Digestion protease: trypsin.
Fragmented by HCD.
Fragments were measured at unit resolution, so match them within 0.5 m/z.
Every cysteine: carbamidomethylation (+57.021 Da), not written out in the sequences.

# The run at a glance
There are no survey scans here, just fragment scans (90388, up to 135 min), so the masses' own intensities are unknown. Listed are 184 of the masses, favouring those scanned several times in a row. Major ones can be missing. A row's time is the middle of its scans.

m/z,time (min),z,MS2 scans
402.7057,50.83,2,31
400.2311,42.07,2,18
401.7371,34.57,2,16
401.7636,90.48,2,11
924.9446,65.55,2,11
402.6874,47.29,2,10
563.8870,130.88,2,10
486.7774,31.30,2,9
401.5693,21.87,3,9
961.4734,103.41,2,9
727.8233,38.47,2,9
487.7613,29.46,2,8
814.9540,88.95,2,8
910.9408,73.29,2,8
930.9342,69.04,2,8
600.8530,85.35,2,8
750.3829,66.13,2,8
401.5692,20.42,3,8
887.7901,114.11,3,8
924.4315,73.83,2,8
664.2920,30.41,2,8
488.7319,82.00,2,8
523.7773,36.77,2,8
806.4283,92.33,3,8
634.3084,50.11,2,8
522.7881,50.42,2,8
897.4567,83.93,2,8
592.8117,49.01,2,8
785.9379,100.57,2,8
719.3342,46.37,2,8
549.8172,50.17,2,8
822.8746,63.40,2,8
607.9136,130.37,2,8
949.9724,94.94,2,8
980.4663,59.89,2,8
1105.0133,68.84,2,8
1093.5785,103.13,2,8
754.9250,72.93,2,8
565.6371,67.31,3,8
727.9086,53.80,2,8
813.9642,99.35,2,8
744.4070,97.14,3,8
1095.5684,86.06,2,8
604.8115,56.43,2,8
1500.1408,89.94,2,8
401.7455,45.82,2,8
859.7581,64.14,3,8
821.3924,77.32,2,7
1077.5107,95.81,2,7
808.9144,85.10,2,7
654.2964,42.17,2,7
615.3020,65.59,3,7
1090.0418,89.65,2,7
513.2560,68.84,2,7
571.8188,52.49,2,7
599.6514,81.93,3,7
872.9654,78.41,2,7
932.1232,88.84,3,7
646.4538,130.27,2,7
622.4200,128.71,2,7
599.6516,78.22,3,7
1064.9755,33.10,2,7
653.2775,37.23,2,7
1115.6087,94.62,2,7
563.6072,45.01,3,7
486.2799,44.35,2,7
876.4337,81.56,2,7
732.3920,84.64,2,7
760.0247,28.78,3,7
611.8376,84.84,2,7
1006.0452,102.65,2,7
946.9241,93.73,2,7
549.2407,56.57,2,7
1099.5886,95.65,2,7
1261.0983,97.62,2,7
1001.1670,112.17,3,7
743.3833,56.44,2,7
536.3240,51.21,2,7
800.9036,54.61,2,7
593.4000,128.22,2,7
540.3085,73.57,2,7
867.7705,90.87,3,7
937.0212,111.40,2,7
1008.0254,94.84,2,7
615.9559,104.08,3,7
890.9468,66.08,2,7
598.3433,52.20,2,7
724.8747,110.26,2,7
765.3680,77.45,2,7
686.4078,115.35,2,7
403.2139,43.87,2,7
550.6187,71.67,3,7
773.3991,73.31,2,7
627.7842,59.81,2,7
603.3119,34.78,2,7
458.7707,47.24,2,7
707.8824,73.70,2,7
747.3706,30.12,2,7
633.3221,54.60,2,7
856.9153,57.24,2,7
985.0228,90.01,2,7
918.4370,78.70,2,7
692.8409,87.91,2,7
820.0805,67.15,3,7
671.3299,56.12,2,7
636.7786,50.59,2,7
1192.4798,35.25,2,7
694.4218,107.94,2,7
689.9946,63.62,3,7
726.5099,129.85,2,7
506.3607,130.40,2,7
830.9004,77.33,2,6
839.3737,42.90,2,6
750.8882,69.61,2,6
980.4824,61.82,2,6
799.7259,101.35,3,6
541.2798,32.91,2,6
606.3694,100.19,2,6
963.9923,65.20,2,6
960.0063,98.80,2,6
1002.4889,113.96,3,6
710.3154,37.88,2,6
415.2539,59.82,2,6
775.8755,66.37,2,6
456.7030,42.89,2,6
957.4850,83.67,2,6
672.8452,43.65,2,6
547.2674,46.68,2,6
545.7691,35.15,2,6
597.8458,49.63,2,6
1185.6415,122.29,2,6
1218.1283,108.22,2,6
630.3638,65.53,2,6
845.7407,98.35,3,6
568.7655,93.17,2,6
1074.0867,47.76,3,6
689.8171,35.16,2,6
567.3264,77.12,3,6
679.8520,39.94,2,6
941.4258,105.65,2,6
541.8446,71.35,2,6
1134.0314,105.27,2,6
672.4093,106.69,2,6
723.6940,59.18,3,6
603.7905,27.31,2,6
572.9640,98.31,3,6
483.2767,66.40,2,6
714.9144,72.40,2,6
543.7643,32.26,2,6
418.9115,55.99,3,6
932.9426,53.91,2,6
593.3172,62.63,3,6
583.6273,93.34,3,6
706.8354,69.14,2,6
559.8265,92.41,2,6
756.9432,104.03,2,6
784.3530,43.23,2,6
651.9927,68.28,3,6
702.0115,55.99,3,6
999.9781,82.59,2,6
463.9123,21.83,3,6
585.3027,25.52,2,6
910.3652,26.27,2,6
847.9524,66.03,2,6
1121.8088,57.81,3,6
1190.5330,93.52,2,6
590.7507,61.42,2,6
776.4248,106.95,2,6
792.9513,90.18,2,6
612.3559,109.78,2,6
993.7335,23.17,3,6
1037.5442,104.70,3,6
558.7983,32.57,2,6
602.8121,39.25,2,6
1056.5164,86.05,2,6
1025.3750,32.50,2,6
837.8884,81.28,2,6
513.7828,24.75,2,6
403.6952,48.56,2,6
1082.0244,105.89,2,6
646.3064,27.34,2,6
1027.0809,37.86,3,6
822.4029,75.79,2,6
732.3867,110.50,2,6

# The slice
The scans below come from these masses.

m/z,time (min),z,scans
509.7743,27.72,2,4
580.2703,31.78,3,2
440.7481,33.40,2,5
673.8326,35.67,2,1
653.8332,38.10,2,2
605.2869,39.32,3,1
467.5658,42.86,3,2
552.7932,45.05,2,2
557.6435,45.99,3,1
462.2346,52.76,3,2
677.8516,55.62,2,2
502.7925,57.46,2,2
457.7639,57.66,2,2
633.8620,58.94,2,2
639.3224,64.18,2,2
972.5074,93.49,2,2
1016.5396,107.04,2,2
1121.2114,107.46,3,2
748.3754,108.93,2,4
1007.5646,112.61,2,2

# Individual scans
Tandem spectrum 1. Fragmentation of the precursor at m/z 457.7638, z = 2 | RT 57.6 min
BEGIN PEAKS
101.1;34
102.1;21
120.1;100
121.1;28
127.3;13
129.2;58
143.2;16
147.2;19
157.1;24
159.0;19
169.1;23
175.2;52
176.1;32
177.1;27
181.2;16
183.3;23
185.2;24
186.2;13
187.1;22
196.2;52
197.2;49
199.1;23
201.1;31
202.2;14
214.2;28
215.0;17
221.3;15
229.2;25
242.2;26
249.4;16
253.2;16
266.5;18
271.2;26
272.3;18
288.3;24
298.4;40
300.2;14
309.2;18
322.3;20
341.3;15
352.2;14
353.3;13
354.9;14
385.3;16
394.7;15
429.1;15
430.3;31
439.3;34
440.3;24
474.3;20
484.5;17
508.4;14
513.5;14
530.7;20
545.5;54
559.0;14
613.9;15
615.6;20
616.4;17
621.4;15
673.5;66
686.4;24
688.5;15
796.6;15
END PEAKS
Assignments: y1 = 175.2 | y2 = 288.3 | y3 = 474.3 | y4 = 545.5 | y5 = 673.5 | b2 = 242.2 | y1-H2O = 157.1 | b3-H2O = 352.2 | a1 = 101.1 | a2 = 214.2 | W immonium = 159.0
Shortlist:
* QIQAWLR	probable

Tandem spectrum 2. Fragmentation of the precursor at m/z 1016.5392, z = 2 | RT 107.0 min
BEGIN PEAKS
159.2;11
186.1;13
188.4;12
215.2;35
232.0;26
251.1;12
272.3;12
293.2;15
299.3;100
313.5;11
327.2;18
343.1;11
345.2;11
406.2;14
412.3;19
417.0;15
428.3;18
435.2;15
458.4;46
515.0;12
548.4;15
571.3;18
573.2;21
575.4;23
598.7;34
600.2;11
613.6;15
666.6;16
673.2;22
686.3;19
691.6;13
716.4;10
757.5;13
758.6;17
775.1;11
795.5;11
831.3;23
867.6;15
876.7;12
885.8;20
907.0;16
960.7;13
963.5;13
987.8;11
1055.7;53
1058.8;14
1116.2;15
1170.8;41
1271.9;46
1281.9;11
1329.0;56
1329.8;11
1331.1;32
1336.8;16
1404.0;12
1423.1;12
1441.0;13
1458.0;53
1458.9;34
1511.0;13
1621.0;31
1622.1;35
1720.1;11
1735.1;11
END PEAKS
Assignments: y2 = 232.0 | y3 = 345.2 | y4 = 458.4 | y5 = 573.2 | y7 = 757.5 | y8 = 885.8 | y10 = 1055.7 | y11 = 1170.8 | y12 = 1271.9 | y13 = 1329.0 | y14 = 1458.0 | y15 = 1621.0 | b3 = 299.3 | b4 = 412.3 | b5 = 575.4 | y2-NH3 = 215.2 | y3-H2O = 327.2 | y6 or b6-H2O = 686.3 | y8-H2O or y16++ = 867.6 | y13 13C = 1329.8 | y14 13C = 1458.9 | y15 13C = 1622.1
Shortlist:
* IGQIYEGTN[Deamidated]GIQALDLLGR	secure

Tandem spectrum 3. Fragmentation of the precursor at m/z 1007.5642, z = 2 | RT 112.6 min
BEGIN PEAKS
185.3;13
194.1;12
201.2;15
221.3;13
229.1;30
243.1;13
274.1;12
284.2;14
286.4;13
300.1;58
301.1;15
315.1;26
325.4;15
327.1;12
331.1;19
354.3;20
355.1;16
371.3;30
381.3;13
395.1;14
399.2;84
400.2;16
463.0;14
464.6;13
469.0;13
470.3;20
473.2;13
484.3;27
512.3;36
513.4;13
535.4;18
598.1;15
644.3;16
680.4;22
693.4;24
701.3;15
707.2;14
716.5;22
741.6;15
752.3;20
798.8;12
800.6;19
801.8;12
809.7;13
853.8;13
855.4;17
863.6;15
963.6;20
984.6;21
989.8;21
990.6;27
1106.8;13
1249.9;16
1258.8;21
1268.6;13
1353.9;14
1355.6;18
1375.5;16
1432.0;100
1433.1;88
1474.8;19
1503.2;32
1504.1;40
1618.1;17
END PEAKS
Assignments: y8 = 800.6 | y9 = 963.6 | y14 = 1432.0 | y14++ = 716.5 | y15 = 1503.2 | y15++ = 752.3 | b2 = 229.1 | b3 = 300.1 | b4 = 399.2 | b5 = 512.3 | b7 = 680.4 | b4-H2O = 381.3 | a2 = 201.2 | a4 = 371.3 | a5 = 484.3 | b4 13C = 400.2 | b5 13C = 513.4 | y8 13C = 801.8 | y14 13C = 1433.1
Shortlist:
* DLAVIAPQGVSYGDIVGVLK	probable

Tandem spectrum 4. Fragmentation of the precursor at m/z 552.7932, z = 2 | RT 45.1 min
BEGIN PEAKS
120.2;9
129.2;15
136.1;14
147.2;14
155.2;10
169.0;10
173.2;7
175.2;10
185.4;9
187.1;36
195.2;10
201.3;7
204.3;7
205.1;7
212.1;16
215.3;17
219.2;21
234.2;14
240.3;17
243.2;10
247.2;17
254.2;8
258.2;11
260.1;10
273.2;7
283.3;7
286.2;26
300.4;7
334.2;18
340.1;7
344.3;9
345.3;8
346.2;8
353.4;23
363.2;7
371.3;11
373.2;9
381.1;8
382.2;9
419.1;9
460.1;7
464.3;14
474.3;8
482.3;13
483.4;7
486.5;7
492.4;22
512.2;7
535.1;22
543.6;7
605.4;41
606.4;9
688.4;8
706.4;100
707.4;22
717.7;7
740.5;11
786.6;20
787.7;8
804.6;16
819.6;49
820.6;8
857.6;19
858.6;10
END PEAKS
Assignments: y1 = 147.2 | y2 = 234.2 | y3 = 363.2 | y4 = 492.4 | y5 = 605.4 | y6 = 706.4 | y7 = 819.6 | b2 = 187.1 | b3 = 286.2 | y1-H2O = 129.2 | y4-H2O = 474.3 | y6-H2O = 688.4 | b2-H2O = 169.0 | b5-H2O = 482.3 | a3 = 258.2 | a4 = 371.3 | y5 13C = 606.4 | y6 13C = 707.4 | y7 13C = 820.6
Shortlist:
* EGVITIEESK	secure

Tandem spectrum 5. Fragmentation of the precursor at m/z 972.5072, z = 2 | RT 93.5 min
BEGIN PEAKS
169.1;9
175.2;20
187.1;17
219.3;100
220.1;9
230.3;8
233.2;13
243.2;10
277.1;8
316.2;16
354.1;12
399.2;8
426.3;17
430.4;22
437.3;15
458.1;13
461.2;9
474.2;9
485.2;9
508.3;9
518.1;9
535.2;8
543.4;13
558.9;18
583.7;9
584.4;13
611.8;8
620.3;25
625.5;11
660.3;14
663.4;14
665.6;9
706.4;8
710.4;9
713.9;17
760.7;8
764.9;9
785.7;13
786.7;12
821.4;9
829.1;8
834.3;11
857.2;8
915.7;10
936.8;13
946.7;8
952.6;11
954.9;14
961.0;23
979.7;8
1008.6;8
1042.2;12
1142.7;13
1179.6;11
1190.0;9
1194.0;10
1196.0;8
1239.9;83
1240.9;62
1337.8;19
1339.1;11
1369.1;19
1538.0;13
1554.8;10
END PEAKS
Assignments: y1 = 175.2 | y4 = 430.4 | y5 = 543.4 | y7 = 785.7 | y10 = 1142.7 | y11 = 1239.9 | y14 = 1554.8 | b2-H2O = 243.2 | a2 = 233.2 | y11 13C = 1240.9
Shortlist:
* FLEGEEPTQQELIAAIR	secure

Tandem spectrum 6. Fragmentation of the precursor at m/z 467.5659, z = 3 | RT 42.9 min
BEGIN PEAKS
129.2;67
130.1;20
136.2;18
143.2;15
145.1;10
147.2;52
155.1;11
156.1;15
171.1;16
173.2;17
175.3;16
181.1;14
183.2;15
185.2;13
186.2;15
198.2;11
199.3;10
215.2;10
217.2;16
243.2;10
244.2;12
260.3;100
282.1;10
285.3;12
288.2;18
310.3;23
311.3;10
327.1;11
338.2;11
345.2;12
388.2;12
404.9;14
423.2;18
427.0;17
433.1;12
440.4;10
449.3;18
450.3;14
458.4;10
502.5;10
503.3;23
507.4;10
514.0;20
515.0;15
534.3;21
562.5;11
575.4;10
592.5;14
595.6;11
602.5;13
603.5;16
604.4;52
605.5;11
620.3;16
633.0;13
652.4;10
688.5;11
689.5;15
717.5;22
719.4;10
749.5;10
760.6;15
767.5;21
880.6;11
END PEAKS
Assignments: y1 = 147.2 | y2 = 260.3 | y5 = 503.3 | y6 = 604.4 | y7 = 717.5 | y1-H2O = 129.2 | y2-NH3 = 243.2 | b2-H2O = 244.2 | y10++ or b10++ = 514.0 | y6 13C = 605.5
Shortlist:
* M[Oxidation]NIGDHITAGDIK	secure

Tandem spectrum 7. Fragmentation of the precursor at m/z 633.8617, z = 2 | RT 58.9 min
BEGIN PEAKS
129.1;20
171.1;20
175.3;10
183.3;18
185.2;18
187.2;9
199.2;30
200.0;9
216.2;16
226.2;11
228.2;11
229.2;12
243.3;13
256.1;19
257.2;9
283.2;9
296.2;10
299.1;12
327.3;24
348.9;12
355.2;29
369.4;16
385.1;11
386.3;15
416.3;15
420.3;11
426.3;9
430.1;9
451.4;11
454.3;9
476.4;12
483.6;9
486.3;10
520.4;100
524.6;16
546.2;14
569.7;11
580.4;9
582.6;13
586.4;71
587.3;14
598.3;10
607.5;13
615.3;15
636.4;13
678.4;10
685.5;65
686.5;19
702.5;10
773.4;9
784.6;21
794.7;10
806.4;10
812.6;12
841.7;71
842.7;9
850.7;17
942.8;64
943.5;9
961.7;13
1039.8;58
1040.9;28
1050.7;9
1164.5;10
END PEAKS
Assignments: y1 = 175.3 | y3 = 386.3 | y5 = 586.4 | y6 = 685.5 | y7 = 784.6 | y8 = 841.7 | y9 = 942.8 | y10 = 1039.8 | y10++ = 520.4 | b2 = 129.1 | b3 = 228.2 | b5 = 426.3 | b7 = 582.6 | y5 13C = 587.3 | y6 13C = 686.5 | y8 13C = 842.7 | y10 13C = 1040.9
Shortlist:
* AGVPTGVVSIPNR	secure

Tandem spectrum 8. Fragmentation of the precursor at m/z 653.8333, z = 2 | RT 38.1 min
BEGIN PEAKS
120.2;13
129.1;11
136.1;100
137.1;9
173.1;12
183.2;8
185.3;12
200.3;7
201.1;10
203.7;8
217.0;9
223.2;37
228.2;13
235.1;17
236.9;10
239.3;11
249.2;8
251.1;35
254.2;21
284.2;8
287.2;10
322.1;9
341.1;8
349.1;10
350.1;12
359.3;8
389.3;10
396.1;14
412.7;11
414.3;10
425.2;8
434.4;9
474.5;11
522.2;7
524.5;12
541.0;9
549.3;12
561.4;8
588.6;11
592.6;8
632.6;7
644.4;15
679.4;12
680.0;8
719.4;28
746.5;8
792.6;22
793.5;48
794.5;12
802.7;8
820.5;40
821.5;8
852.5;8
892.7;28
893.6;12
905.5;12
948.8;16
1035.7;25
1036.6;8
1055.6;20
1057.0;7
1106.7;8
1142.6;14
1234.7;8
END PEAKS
Assignments: y4 = 474.5 | y5 = 561.4 | y6 = 632.6 | y7 = 719.4 | y8 = 820.5 | y10 = 1035.7 | y11 = 1106.7 | b2 = 201.1 | b6 = 588.6 | b8 = 746.5 | y8-H2O = 802.7 | b2-H2O = 183.2 | b3-H2O = 254.2 | b4 or y3 = 359.3 | y9 or b10 = 948.8 | y8 13C = 821.5 | y10 13C = 1036.6
Shortlist:
* LSASQTSASDALR	secure

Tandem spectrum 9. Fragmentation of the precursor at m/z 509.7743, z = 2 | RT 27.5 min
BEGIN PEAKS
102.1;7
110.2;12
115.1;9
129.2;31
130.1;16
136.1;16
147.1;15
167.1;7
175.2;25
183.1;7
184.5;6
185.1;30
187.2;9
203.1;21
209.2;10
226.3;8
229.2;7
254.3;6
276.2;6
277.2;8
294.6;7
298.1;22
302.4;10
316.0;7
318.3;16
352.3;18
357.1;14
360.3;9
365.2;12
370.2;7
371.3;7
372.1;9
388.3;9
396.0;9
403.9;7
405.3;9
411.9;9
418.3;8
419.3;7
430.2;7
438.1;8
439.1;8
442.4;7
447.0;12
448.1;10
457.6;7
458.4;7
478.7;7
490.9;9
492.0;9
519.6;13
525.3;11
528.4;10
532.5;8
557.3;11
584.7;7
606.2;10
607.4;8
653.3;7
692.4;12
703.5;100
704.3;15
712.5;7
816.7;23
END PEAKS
Assignments: y1 = 147.1 | y4 = 418.3 | y5 = 519.6 | y7 = 703.5 | y7++ = 352.3 | y8 = 816.7 | b2 = 203.1 | y1-H2O = 129.2 | b2-H2O = 185.1 | b3-H2O = 298.1 | a2 = 175.2
Shortlist:
* TTIPSTAEAK	secure

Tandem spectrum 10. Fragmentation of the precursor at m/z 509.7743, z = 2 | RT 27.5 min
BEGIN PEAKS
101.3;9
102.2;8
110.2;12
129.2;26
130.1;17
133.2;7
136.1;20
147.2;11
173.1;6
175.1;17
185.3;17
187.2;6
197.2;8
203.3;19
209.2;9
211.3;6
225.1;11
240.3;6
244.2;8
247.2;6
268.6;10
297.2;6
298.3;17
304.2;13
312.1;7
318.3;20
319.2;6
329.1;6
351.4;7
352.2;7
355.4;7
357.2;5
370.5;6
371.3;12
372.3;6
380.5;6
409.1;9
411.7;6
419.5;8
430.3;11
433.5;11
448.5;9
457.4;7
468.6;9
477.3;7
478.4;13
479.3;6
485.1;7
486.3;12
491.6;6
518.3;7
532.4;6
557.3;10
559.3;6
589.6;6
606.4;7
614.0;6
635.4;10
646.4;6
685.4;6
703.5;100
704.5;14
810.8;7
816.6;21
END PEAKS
Same precursor as scan 9 and at about the same time. The peaks in common include that scan's b2, y1, y7 and y8.
Assignments: y1 = 147.2 | y6 = 606.4 | y7 = 703.5 | y8 = 816.6 | y8++ = 409.1 | b2 = 203.3 | y1-H2O = 129.2 | y7-H2O = 685.4 | b2-H2O = 185.3 | b3-H2O = 298.3 | a2 = 175.1 | y7 13C = 704.5
Shortlist:
* TTIPSTAEAK	probable

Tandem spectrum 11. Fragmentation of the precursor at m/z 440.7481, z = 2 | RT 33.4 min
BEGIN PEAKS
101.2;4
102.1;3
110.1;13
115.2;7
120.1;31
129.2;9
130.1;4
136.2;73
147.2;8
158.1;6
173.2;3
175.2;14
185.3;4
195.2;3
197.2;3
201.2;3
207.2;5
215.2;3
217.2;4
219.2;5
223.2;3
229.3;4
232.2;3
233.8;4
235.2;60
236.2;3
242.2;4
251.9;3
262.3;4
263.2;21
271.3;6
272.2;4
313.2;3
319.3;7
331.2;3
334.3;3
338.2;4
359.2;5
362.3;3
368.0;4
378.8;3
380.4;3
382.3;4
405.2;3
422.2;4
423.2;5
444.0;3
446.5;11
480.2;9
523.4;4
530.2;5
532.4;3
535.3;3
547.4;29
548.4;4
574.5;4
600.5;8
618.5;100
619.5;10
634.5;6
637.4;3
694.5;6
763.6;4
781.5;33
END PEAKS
Assignments: y1 = 175.2 | y4 = 446.5 | y5 = 547.4 | y6 = 618.5 | y7 = 781.5 | b2 = 263.2 | b3 = 334.3 | y1-NH3 = 158.1 | y2-NH3 = 271.3 | y7-H2O = 763.6 | a2 = 235.2 | Y immonium = 136.2 | y5 13C = 548.4 | y6 13C = 619.5
Shortlist:
* VYATSALR	secure

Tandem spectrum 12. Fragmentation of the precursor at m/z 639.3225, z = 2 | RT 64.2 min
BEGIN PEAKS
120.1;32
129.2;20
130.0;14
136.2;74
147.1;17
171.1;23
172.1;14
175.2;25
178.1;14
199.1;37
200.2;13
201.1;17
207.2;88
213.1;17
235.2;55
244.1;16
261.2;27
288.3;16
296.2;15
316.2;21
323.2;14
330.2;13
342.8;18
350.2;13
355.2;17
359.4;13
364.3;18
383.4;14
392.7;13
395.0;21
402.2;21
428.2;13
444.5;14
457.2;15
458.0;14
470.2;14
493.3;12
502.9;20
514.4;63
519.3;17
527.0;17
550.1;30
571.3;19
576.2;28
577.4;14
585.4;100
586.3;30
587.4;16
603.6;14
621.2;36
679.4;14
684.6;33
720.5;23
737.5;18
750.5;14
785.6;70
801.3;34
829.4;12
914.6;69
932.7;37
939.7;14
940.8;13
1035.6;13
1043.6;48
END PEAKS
Assignments: y1 = 175.2 | y2 = 288.3 | y4 = 514.4 | y5 = 585.4 | y6 = 684.6 | y6++ = 342.8 | y7 = 785.6 | y8 = 914.6 | y9 = 1043.6 | b2 = 235.2 | b3 = 364.3 | b4 = 493.3 | a2 = 207.2 | F immonium = 120.1 | y5 13C = 586.3
Shortlist:
* SFEETVAPELR	secure

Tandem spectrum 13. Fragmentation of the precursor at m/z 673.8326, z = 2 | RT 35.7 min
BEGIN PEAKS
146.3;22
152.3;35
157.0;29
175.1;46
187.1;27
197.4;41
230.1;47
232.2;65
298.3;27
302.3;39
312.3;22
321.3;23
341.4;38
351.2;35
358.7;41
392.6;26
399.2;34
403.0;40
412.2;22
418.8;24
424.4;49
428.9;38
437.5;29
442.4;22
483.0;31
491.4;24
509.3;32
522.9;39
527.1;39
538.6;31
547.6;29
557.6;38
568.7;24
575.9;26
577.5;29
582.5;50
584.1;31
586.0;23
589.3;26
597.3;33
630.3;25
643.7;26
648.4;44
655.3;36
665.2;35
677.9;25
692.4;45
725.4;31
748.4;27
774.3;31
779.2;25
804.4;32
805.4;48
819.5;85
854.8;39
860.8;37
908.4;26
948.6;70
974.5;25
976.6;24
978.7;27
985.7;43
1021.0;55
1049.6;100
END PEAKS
Assignments: y1 = 175.1 | y2 = 232.2 | y7 = 748.4 | y8 = 819.5 | y9 = 948.6 | y10 = 1049.6 | b3 = 298.3 | b4 = 399.2 | precursor-H2O++ = 665.2
Shortlist:
* TPVTEAVTNSDGR	secure

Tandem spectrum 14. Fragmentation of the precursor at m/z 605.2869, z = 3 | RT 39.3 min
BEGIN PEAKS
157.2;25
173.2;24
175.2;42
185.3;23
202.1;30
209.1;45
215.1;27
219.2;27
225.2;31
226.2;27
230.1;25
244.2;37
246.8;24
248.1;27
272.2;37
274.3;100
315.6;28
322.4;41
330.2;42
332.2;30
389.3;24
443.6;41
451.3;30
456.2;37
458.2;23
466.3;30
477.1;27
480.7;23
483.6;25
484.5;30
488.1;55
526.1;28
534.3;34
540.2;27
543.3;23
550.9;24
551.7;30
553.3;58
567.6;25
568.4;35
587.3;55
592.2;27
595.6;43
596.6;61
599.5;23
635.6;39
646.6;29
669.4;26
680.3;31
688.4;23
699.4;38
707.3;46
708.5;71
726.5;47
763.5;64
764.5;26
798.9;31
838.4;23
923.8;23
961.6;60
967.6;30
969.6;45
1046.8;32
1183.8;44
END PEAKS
Assignments: y1 = 175.2 | y2 = 274.3 | y3 = 389.3 | y5 = 635.6 | y7 = 763.5 | b2 = 209.1 | b3 = 322.4 | b4 = 451.3 | y1-H2O = 157.2 | y6-H2O = 688.4 | precursor-H2O+++ = 599.5 | y7 13C = 764.5
Shortlist:
* AHLESVNN[Deamidated]GQGAM[Oxidation]VDVR	probable
* AHLESVN[Deamidated]NGQGAM[Oxidation]VDVR	outside chance
Positional isomers that this scan does not fully resolve.

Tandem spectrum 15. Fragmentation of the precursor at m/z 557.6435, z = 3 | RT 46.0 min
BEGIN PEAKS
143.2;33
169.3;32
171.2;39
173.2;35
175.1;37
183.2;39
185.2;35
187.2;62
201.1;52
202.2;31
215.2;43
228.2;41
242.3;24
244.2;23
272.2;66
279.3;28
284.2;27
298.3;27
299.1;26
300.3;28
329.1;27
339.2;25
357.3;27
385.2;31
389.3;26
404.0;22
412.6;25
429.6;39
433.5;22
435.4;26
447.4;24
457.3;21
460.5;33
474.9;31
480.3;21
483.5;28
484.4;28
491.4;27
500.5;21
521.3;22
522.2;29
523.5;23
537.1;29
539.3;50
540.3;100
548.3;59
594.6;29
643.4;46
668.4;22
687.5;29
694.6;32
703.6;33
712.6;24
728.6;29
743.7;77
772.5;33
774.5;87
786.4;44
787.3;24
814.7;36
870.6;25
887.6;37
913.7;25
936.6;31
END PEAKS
Assignments: y1 = 175.1 | y3 = 389.3 | y4 = 460.5 | y5++ = 279.3 | y6 = 694.6 | y9++ = 537.1 | y11++ = 643.4 | y11+++ = 429.6 | y13++ = 728.6 | y14++ = 786.4 | b2 = 215.2 | b3 = 272.2 | b4 = 385.2 | b5 = 484.4 | a2 = 187.2 | a3 = 244.2 | a4 = 357.3
Shortlist:
* VDGLVNHQLHPALTR selected as M+1	secure

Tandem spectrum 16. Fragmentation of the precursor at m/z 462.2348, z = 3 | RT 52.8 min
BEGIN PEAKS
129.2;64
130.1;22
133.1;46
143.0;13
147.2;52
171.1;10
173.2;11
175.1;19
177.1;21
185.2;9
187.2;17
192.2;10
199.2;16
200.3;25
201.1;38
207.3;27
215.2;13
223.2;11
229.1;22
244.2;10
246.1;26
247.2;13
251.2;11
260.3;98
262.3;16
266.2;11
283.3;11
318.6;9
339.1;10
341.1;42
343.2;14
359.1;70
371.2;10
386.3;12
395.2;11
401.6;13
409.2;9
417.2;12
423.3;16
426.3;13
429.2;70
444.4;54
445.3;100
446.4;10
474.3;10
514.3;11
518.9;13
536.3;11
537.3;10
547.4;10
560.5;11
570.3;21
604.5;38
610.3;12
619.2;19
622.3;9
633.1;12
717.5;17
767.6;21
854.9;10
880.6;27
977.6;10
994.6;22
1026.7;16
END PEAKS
Compared with scan 6, this peptide measures about 15.99 Da lighter. The peaks in common include that scan's y1, y2, y6 and y7.
Assignments: y1 = 147.2 | y2 = 260.3 | y6 = 604.5 | y7 = 717.5 | y10 = 1026.7 | y11++ = 570.3 | b2 = 246.1 | y1-H2O = 129.2 | b2-NH3 = 229.1 | y7++ or b3 = 359.1
Shortlist:
* MNIGDHITAGDIK	secure

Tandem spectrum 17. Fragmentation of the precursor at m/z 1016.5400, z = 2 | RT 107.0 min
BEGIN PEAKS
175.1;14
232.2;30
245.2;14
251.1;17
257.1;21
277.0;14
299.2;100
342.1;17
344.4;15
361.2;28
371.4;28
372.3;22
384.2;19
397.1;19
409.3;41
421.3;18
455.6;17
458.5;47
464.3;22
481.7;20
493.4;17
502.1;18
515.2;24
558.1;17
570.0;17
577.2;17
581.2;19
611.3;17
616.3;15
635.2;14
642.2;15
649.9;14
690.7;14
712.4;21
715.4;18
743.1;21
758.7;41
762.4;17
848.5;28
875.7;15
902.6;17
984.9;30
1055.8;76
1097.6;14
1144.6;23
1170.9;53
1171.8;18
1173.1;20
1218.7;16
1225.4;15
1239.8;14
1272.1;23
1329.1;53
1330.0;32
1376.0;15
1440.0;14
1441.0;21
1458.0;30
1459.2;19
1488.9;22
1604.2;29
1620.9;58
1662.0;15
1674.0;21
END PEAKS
Same precursor as scan 2 and at about the same time. The peaks in common include that scan's y2, y4, y10, y11, y12, y13, y14 and y15.
Assignments: y1 = 175.1 | y2 = 232.2 | y4 = 458.5 | y10 = 1055.8 | y11 = 1170.9 | y12 = 1272.1 | y13 = 1329.1 | y14 = 1458.0 | y15 = 1620.9 | b3 = 299.2 | y14-H2O = 1440.0 | y14-NH3 = 1441.0 | y11 13C = 1171.8 | y13 13C = 1330.0
Shortlist:
* IGQIYEGTN[Deamidated]GIQALDLLGR	secure

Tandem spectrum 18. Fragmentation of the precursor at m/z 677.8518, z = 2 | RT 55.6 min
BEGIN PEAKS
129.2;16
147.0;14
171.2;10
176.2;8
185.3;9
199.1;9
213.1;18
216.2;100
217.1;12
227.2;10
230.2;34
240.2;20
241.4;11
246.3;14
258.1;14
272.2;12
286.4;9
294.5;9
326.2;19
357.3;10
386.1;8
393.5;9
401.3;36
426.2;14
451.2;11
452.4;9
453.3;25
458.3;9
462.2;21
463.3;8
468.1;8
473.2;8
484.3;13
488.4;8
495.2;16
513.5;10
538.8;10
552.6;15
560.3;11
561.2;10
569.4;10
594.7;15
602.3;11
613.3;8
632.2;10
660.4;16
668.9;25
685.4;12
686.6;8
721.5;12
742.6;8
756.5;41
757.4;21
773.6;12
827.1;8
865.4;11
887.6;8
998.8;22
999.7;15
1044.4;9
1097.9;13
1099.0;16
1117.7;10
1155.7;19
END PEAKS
Assignments: y2 = 272.2 | y4 = 513.5 | y6 = 685.4 | y7 = 756.5 | y9 = 998.8 | y10 = 1097.9 | b2 = 258.1 | b3 = 357.3 | b2-H2O = 240.2 | b4-NH3 = 453.3 | a2 = 230.2 | precursor-H2O++ = 668.9 | y7 13C = 757.4 | y9 13C = 999.7
Shortlist:
* QEVLEAGDLQPR	secure

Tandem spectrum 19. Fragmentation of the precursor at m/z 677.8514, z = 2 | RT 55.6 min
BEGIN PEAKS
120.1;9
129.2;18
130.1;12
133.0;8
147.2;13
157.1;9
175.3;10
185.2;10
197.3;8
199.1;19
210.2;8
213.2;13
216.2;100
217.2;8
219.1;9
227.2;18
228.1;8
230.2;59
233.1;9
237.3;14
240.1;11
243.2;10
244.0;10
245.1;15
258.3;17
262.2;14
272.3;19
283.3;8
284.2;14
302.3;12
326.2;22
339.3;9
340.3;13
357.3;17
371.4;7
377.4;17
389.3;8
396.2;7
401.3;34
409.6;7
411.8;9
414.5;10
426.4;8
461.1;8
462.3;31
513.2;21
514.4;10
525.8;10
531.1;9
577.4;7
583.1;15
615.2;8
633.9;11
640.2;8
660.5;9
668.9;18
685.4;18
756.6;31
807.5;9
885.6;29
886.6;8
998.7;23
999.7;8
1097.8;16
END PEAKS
Same precursor as scan 18 and at about the same time. Recurring here: scan 18's b2, b3, y2, y6, y7, y9 and y10.
Assignments: y1 = 175.3 | y2 = 272.3 | y6 = 685.4 | y7 = 756.6 | y8 = 885.6 | y9 = 998.7 | y10 = 1097.8 | b2 = 258.3 | b3 = 357.3 | b2-H2O = 240.1 | b3-H2O = 339.3 | b3-NH3 = 340.3 | a2 = 230.2 | precursor-H2O++ = 668.9 | y8 13C = 886.6 | y9 13C = 999.7
Shortlist:
* QEVLEAGDLQPR	secure

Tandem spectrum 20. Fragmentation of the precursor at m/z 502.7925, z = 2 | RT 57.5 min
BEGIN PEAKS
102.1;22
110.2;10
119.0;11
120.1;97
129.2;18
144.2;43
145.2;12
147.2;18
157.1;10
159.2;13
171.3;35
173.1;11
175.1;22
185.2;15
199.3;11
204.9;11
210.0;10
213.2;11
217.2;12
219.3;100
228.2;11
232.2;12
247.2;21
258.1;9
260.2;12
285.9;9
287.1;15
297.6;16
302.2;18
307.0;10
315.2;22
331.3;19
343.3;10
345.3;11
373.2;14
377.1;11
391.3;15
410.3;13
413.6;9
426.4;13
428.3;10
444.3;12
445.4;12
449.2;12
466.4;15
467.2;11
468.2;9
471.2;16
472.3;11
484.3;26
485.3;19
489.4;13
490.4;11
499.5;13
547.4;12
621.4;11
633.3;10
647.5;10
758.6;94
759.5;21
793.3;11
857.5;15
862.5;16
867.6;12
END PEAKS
Assignments: y1 = 147.2 | y2 = 260.2 | y3 = 331.3 | y4 = 444.3 | y7 = 758.6 | y8 = 857.5 | b2 = 247.2 | a2 = 219.3 | y7 13C = 759.5
Shortlist:
* FVGEQIALK	secure

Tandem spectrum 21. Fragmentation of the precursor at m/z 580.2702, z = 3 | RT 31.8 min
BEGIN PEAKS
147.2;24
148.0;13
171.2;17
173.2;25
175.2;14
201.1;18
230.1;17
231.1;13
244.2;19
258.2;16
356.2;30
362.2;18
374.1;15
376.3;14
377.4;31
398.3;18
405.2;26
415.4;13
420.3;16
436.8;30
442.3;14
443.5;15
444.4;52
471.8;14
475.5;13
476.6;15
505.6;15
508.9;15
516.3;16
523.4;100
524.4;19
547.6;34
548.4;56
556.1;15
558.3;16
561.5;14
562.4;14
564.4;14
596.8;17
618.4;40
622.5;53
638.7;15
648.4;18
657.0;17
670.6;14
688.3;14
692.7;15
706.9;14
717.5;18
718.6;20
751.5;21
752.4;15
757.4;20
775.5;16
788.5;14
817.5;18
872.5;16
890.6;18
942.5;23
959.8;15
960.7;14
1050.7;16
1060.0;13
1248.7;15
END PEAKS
Assignments: y1 = 147.2 | y3 = 376.3 | y4 = 523.4 | y5 = 622.5 | y6 = 751.5 | y10++ = 648.4 | y9-H3PO4 = 1050.7 | y11-H3PO4++ = 657.0 | b4 or b7++ = 444.4 | precursor-H3PO4+++ = 547.6 | y4 13C = 524.4
Shortlist:
* KTVDM[Oxidation]ES[Phospho]TEVFTKK	favoured
* KTVDM[Oxidation]EST[Phospho]EVFTKK	outside chance
Positional isomers that this scan does not fully resolve.

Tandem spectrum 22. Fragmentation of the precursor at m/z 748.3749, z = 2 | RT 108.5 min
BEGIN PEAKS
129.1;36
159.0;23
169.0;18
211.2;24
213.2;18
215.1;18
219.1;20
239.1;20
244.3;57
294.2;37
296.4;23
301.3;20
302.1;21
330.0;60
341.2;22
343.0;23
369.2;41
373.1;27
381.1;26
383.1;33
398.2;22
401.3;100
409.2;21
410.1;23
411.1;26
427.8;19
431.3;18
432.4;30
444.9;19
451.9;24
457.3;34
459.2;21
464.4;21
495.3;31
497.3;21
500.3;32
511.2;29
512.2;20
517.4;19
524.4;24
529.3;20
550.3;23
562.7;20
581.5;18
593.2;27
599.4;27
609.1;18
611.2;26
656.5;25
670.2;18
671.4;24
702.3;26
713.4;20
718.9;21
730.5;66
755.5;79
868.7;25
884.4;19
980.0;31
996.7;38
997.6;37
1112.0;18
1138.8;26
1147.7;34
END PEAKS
Assignments: y2 = 294.2 | y5 = 599.4 | y6 = 656.5 | y7 = 755.5 | y9 = 996.7 | y13++ = 670.2 | b2 = 215.1 | b3 = 330.0 | b4 = 401.3 | b5 = 500.3 | y1-H2O = 129.1 | b4-H2O = 383.1 | b6-NH3 = 611.2 | a3 = 302.1 | a7 = 713.4
Shortlist:
* [Formyl]-EGDAVQLVGFGTFK	probable

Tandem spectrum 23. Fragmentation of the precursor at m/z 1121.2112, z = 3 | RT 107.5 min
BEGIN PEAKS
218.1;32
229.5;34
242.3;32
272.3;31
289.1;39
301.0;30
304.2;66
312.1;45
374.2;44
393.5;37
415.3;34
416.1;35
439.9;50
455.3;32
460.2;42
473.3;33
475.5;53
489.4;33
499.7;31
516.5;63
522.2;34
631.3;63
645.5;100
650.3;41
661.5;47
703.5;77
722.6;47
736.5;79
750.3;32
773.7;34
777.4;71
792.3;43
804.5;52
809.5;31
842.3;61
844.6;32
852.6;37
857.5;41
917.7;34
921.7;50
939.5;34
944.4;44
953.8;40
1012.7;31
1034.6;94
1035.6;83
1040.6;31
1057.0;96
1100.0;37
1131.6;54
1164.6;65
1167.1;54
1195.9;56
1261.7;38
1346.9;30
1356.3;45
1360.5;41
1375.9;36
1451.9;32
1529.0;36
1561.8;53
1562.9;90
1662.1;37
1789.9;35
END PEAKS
Assignments: y2 = 304.2 | y4 = 516.5 | y5 = 645.5 | y6 = 792.3 | y7 = 921.7 | y8 = 1034.6 | y10 = 1261.7 | y13 = 1561.8 | b22++ = 1164.6 | b16-H2O++ = 842.3
Shortlist:
* VIVGDPEYTVTQGEVLVDGQNILEM[Oxidation]EPDER selected as M+1	probable

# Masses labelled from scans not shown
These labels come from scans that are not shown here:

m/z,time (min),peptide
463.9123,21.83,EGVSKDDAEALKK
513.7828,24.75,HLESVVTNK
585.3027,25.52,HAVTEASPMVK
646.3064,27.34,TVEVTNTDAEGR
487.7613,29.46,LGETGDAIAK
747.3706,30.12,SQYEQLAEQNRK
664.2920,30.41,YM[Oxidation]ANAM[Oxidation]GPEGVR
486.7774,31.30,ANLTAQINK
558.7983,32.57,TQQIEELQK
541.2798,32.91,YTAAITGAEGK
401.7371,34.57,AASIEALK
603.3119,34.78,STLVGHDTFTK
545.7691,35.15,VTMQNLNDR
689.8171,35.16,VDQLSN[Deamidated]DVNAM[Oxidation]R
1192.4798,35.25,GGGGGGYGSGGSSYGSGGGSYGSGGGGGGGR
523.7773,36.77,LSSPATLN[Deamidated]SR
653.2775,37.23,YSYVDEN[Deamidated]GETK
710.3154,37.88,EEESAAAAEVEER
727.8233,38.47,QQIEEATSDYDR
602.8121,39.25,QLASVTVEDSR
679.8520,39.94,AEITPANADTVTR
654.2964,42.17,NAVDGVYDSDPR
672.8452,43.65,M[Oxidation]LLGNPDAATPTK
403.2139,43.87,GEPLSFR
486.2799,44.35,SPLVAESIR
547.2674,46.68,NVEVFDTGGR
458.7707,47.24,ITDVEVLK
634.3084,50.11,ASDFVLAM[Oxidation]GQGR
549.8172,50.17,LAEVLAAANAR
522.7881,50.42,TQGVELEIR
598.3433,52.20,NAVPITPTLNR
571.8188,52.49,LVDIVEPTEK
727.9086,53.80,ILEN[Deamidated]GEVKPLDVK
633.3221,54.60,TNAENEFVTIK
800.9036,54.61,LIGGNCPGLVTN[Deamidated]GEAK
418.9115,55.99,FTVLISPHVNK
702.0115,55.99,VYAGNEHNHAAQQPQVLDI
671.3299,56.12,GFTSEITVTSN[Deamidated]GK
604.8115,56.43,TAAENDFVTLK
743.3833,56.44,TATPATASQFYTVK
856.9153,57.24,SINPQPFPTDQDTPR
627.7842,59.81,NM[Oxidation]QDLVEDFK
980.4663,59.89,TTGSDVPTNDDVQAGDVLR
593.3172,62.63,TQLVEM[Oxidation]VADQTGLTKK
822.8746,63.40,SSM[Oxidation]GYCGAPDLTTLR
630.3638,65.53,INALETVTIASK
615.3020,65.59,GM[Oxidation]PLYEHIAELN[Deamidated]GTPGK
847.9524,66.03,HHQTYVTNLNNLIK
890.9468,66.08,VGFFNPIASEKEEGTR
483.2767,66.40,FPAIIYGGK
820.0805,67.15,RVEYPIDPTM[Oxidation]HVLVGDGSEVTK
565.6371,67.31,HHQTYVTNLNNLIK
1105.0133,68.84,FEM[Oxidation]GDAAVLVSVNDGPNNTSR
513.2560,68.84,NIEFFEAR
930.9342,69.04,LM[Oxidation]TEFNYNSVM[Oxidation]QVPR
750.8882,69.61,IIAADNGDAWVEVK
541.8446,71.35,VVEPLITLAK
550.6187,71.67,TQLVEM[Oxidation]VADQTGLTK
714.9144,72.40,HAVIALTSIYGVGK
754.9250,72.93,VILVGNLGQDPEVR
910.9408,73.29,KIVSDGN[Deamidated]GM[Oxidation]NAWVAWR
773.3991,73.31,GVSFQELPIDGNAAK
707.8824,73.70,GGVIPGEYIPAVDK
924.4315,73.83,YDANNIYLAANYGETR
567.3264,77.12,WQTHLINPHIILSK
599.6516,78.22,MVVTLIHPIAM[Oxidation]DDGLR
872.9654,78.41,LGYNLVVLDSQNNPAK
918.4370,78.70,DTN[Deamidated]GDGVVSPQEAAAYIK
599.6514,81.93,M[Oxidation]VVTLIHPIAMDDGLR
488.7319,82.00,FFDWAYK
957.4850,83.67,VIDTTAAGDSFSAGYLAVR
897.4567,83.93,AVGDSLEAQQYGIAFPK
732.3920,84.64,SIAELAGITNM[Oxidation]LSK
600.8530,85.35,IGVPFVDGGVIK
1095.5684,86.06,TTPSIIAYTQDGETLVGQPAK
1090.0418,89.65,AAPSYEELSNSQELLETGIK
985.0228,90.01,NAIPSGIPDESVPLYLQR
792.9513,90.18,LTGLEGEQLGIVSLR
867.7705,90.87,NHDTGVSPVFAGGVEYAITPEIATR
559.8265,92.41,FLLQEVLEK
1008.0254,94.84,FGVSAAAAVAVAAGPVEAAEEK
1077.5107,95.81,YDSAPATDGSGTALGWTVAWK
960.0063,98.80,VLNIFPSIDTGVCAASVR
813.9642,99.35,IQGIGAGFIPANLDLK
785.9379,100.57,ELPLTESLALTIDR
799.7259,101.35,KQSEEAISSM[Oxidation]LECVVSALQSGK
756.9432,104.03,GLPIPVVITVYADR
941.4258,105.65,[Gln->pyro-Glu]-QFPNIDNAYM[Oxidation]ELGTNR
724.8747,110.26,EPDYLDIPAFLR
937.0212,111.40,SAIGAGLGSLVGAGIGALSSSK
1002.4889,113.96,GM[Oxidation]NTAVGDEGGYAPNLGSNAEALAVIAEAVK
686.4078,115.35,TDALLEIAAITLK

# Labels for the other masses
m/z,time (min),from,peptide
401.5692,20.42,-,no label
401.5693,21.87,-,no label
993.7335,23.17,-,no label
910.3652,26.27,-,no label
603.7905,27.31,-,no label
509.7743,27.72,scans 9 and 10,TTIPSTAEAK
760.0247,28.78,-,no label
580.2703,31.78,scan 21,KTVDM[Oxidation]ES[Phospho]TEVFTKK (site uncertain)
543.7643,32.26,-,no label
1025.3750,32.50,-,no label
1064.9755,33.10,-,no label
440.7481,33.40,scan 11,VYATSALR
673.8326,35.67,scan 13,TPVTEAVTNSDGR
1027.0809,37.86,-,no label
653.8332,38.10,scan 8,LSASQTSASDALR
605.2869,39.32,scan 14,AHLESVNN[Deamidated]GQGAM[Oxidation]VDVR (site uncertain)
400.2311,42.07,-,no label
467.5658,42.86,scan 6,M[Oxidation]NIGDHITAGDIK
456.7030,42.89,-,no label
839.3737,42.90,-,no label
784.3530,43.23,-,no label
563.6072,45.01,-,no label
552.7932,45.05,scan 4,EGVITIEESK
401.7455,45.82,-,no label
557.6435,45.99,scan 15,VDGLVNHQLHPALTR selected as M+1
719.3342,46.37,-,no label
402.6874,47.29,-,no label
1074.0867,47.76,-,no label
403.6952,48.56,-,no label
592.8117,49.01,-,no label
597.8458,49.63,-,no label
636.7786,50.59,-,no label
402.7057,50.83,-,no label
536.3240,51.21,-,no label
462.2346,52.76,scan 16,MNIGDHITAGDIK
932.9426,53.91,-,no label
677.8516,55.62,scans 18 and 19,QEVLEAGDLQPR
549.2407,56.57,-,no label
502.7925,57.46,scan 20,FVGEQIALK
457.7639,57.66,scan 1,QIQAWLR
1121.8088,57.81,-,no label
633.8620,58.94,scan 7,AGVPTGVVSIPNR
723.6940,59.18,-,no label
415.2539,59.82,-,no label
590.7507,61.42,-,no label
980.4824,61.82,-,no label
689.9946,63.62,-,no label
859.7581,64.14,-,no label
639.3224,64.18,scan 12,SFEETVAPELR
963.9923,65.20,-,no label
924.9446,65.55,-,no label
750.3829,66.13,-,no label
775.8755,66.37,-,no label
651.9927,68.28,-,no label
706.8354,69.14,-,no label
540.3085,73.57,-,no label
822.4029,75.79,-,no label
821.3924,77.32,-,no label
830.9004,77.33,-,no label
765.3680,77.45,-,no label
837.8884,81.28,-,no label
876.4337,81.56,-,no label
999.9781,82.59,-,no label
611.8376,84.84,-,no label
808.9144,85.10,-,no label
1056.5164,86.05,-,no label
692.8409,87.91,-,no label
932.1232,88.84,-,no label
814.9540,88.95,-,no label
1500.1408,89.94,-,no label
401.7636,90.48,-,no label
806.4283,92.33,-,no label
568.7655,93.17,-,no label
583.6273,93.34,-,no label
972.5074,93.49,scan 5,FLEGEEPTQQELIAAIR
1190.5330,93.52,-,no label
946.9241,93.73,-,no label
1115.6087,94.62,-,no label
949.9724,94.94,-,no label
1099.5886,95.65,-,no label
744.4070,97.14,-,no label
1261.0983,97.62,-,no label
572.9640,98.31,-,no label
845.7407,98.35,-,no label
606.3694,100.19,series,"likely an ethoxylated polymer, one of a series 44.026 Da apart in neutral mass"
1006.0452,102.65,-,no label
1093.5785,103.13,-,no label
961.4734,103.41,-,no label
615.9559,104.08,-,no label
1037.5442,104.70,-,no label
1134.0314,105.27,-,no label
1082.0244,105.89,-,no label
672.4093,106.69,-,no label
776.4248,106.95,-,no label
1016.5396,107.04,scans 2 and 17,IGQIYEGTN[Deamidated]GIQALDLLGR
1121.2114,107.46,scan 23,VIVGDPEYTVTQGEVLVDGQNILEM[Oxidation]EPDER selected as M+1
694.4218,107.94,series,"likely an ethoxylated polymer, one of a series 44.026 Da apart in neutral mass"
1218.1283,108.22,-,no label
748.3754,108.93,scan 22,[Formyl]-EGDAVQLVGFGTFK
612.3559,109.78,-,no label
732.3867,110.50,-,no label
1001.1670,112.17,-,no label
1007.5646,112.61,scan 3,DLAVIAPQGVSYGDIVGVLK
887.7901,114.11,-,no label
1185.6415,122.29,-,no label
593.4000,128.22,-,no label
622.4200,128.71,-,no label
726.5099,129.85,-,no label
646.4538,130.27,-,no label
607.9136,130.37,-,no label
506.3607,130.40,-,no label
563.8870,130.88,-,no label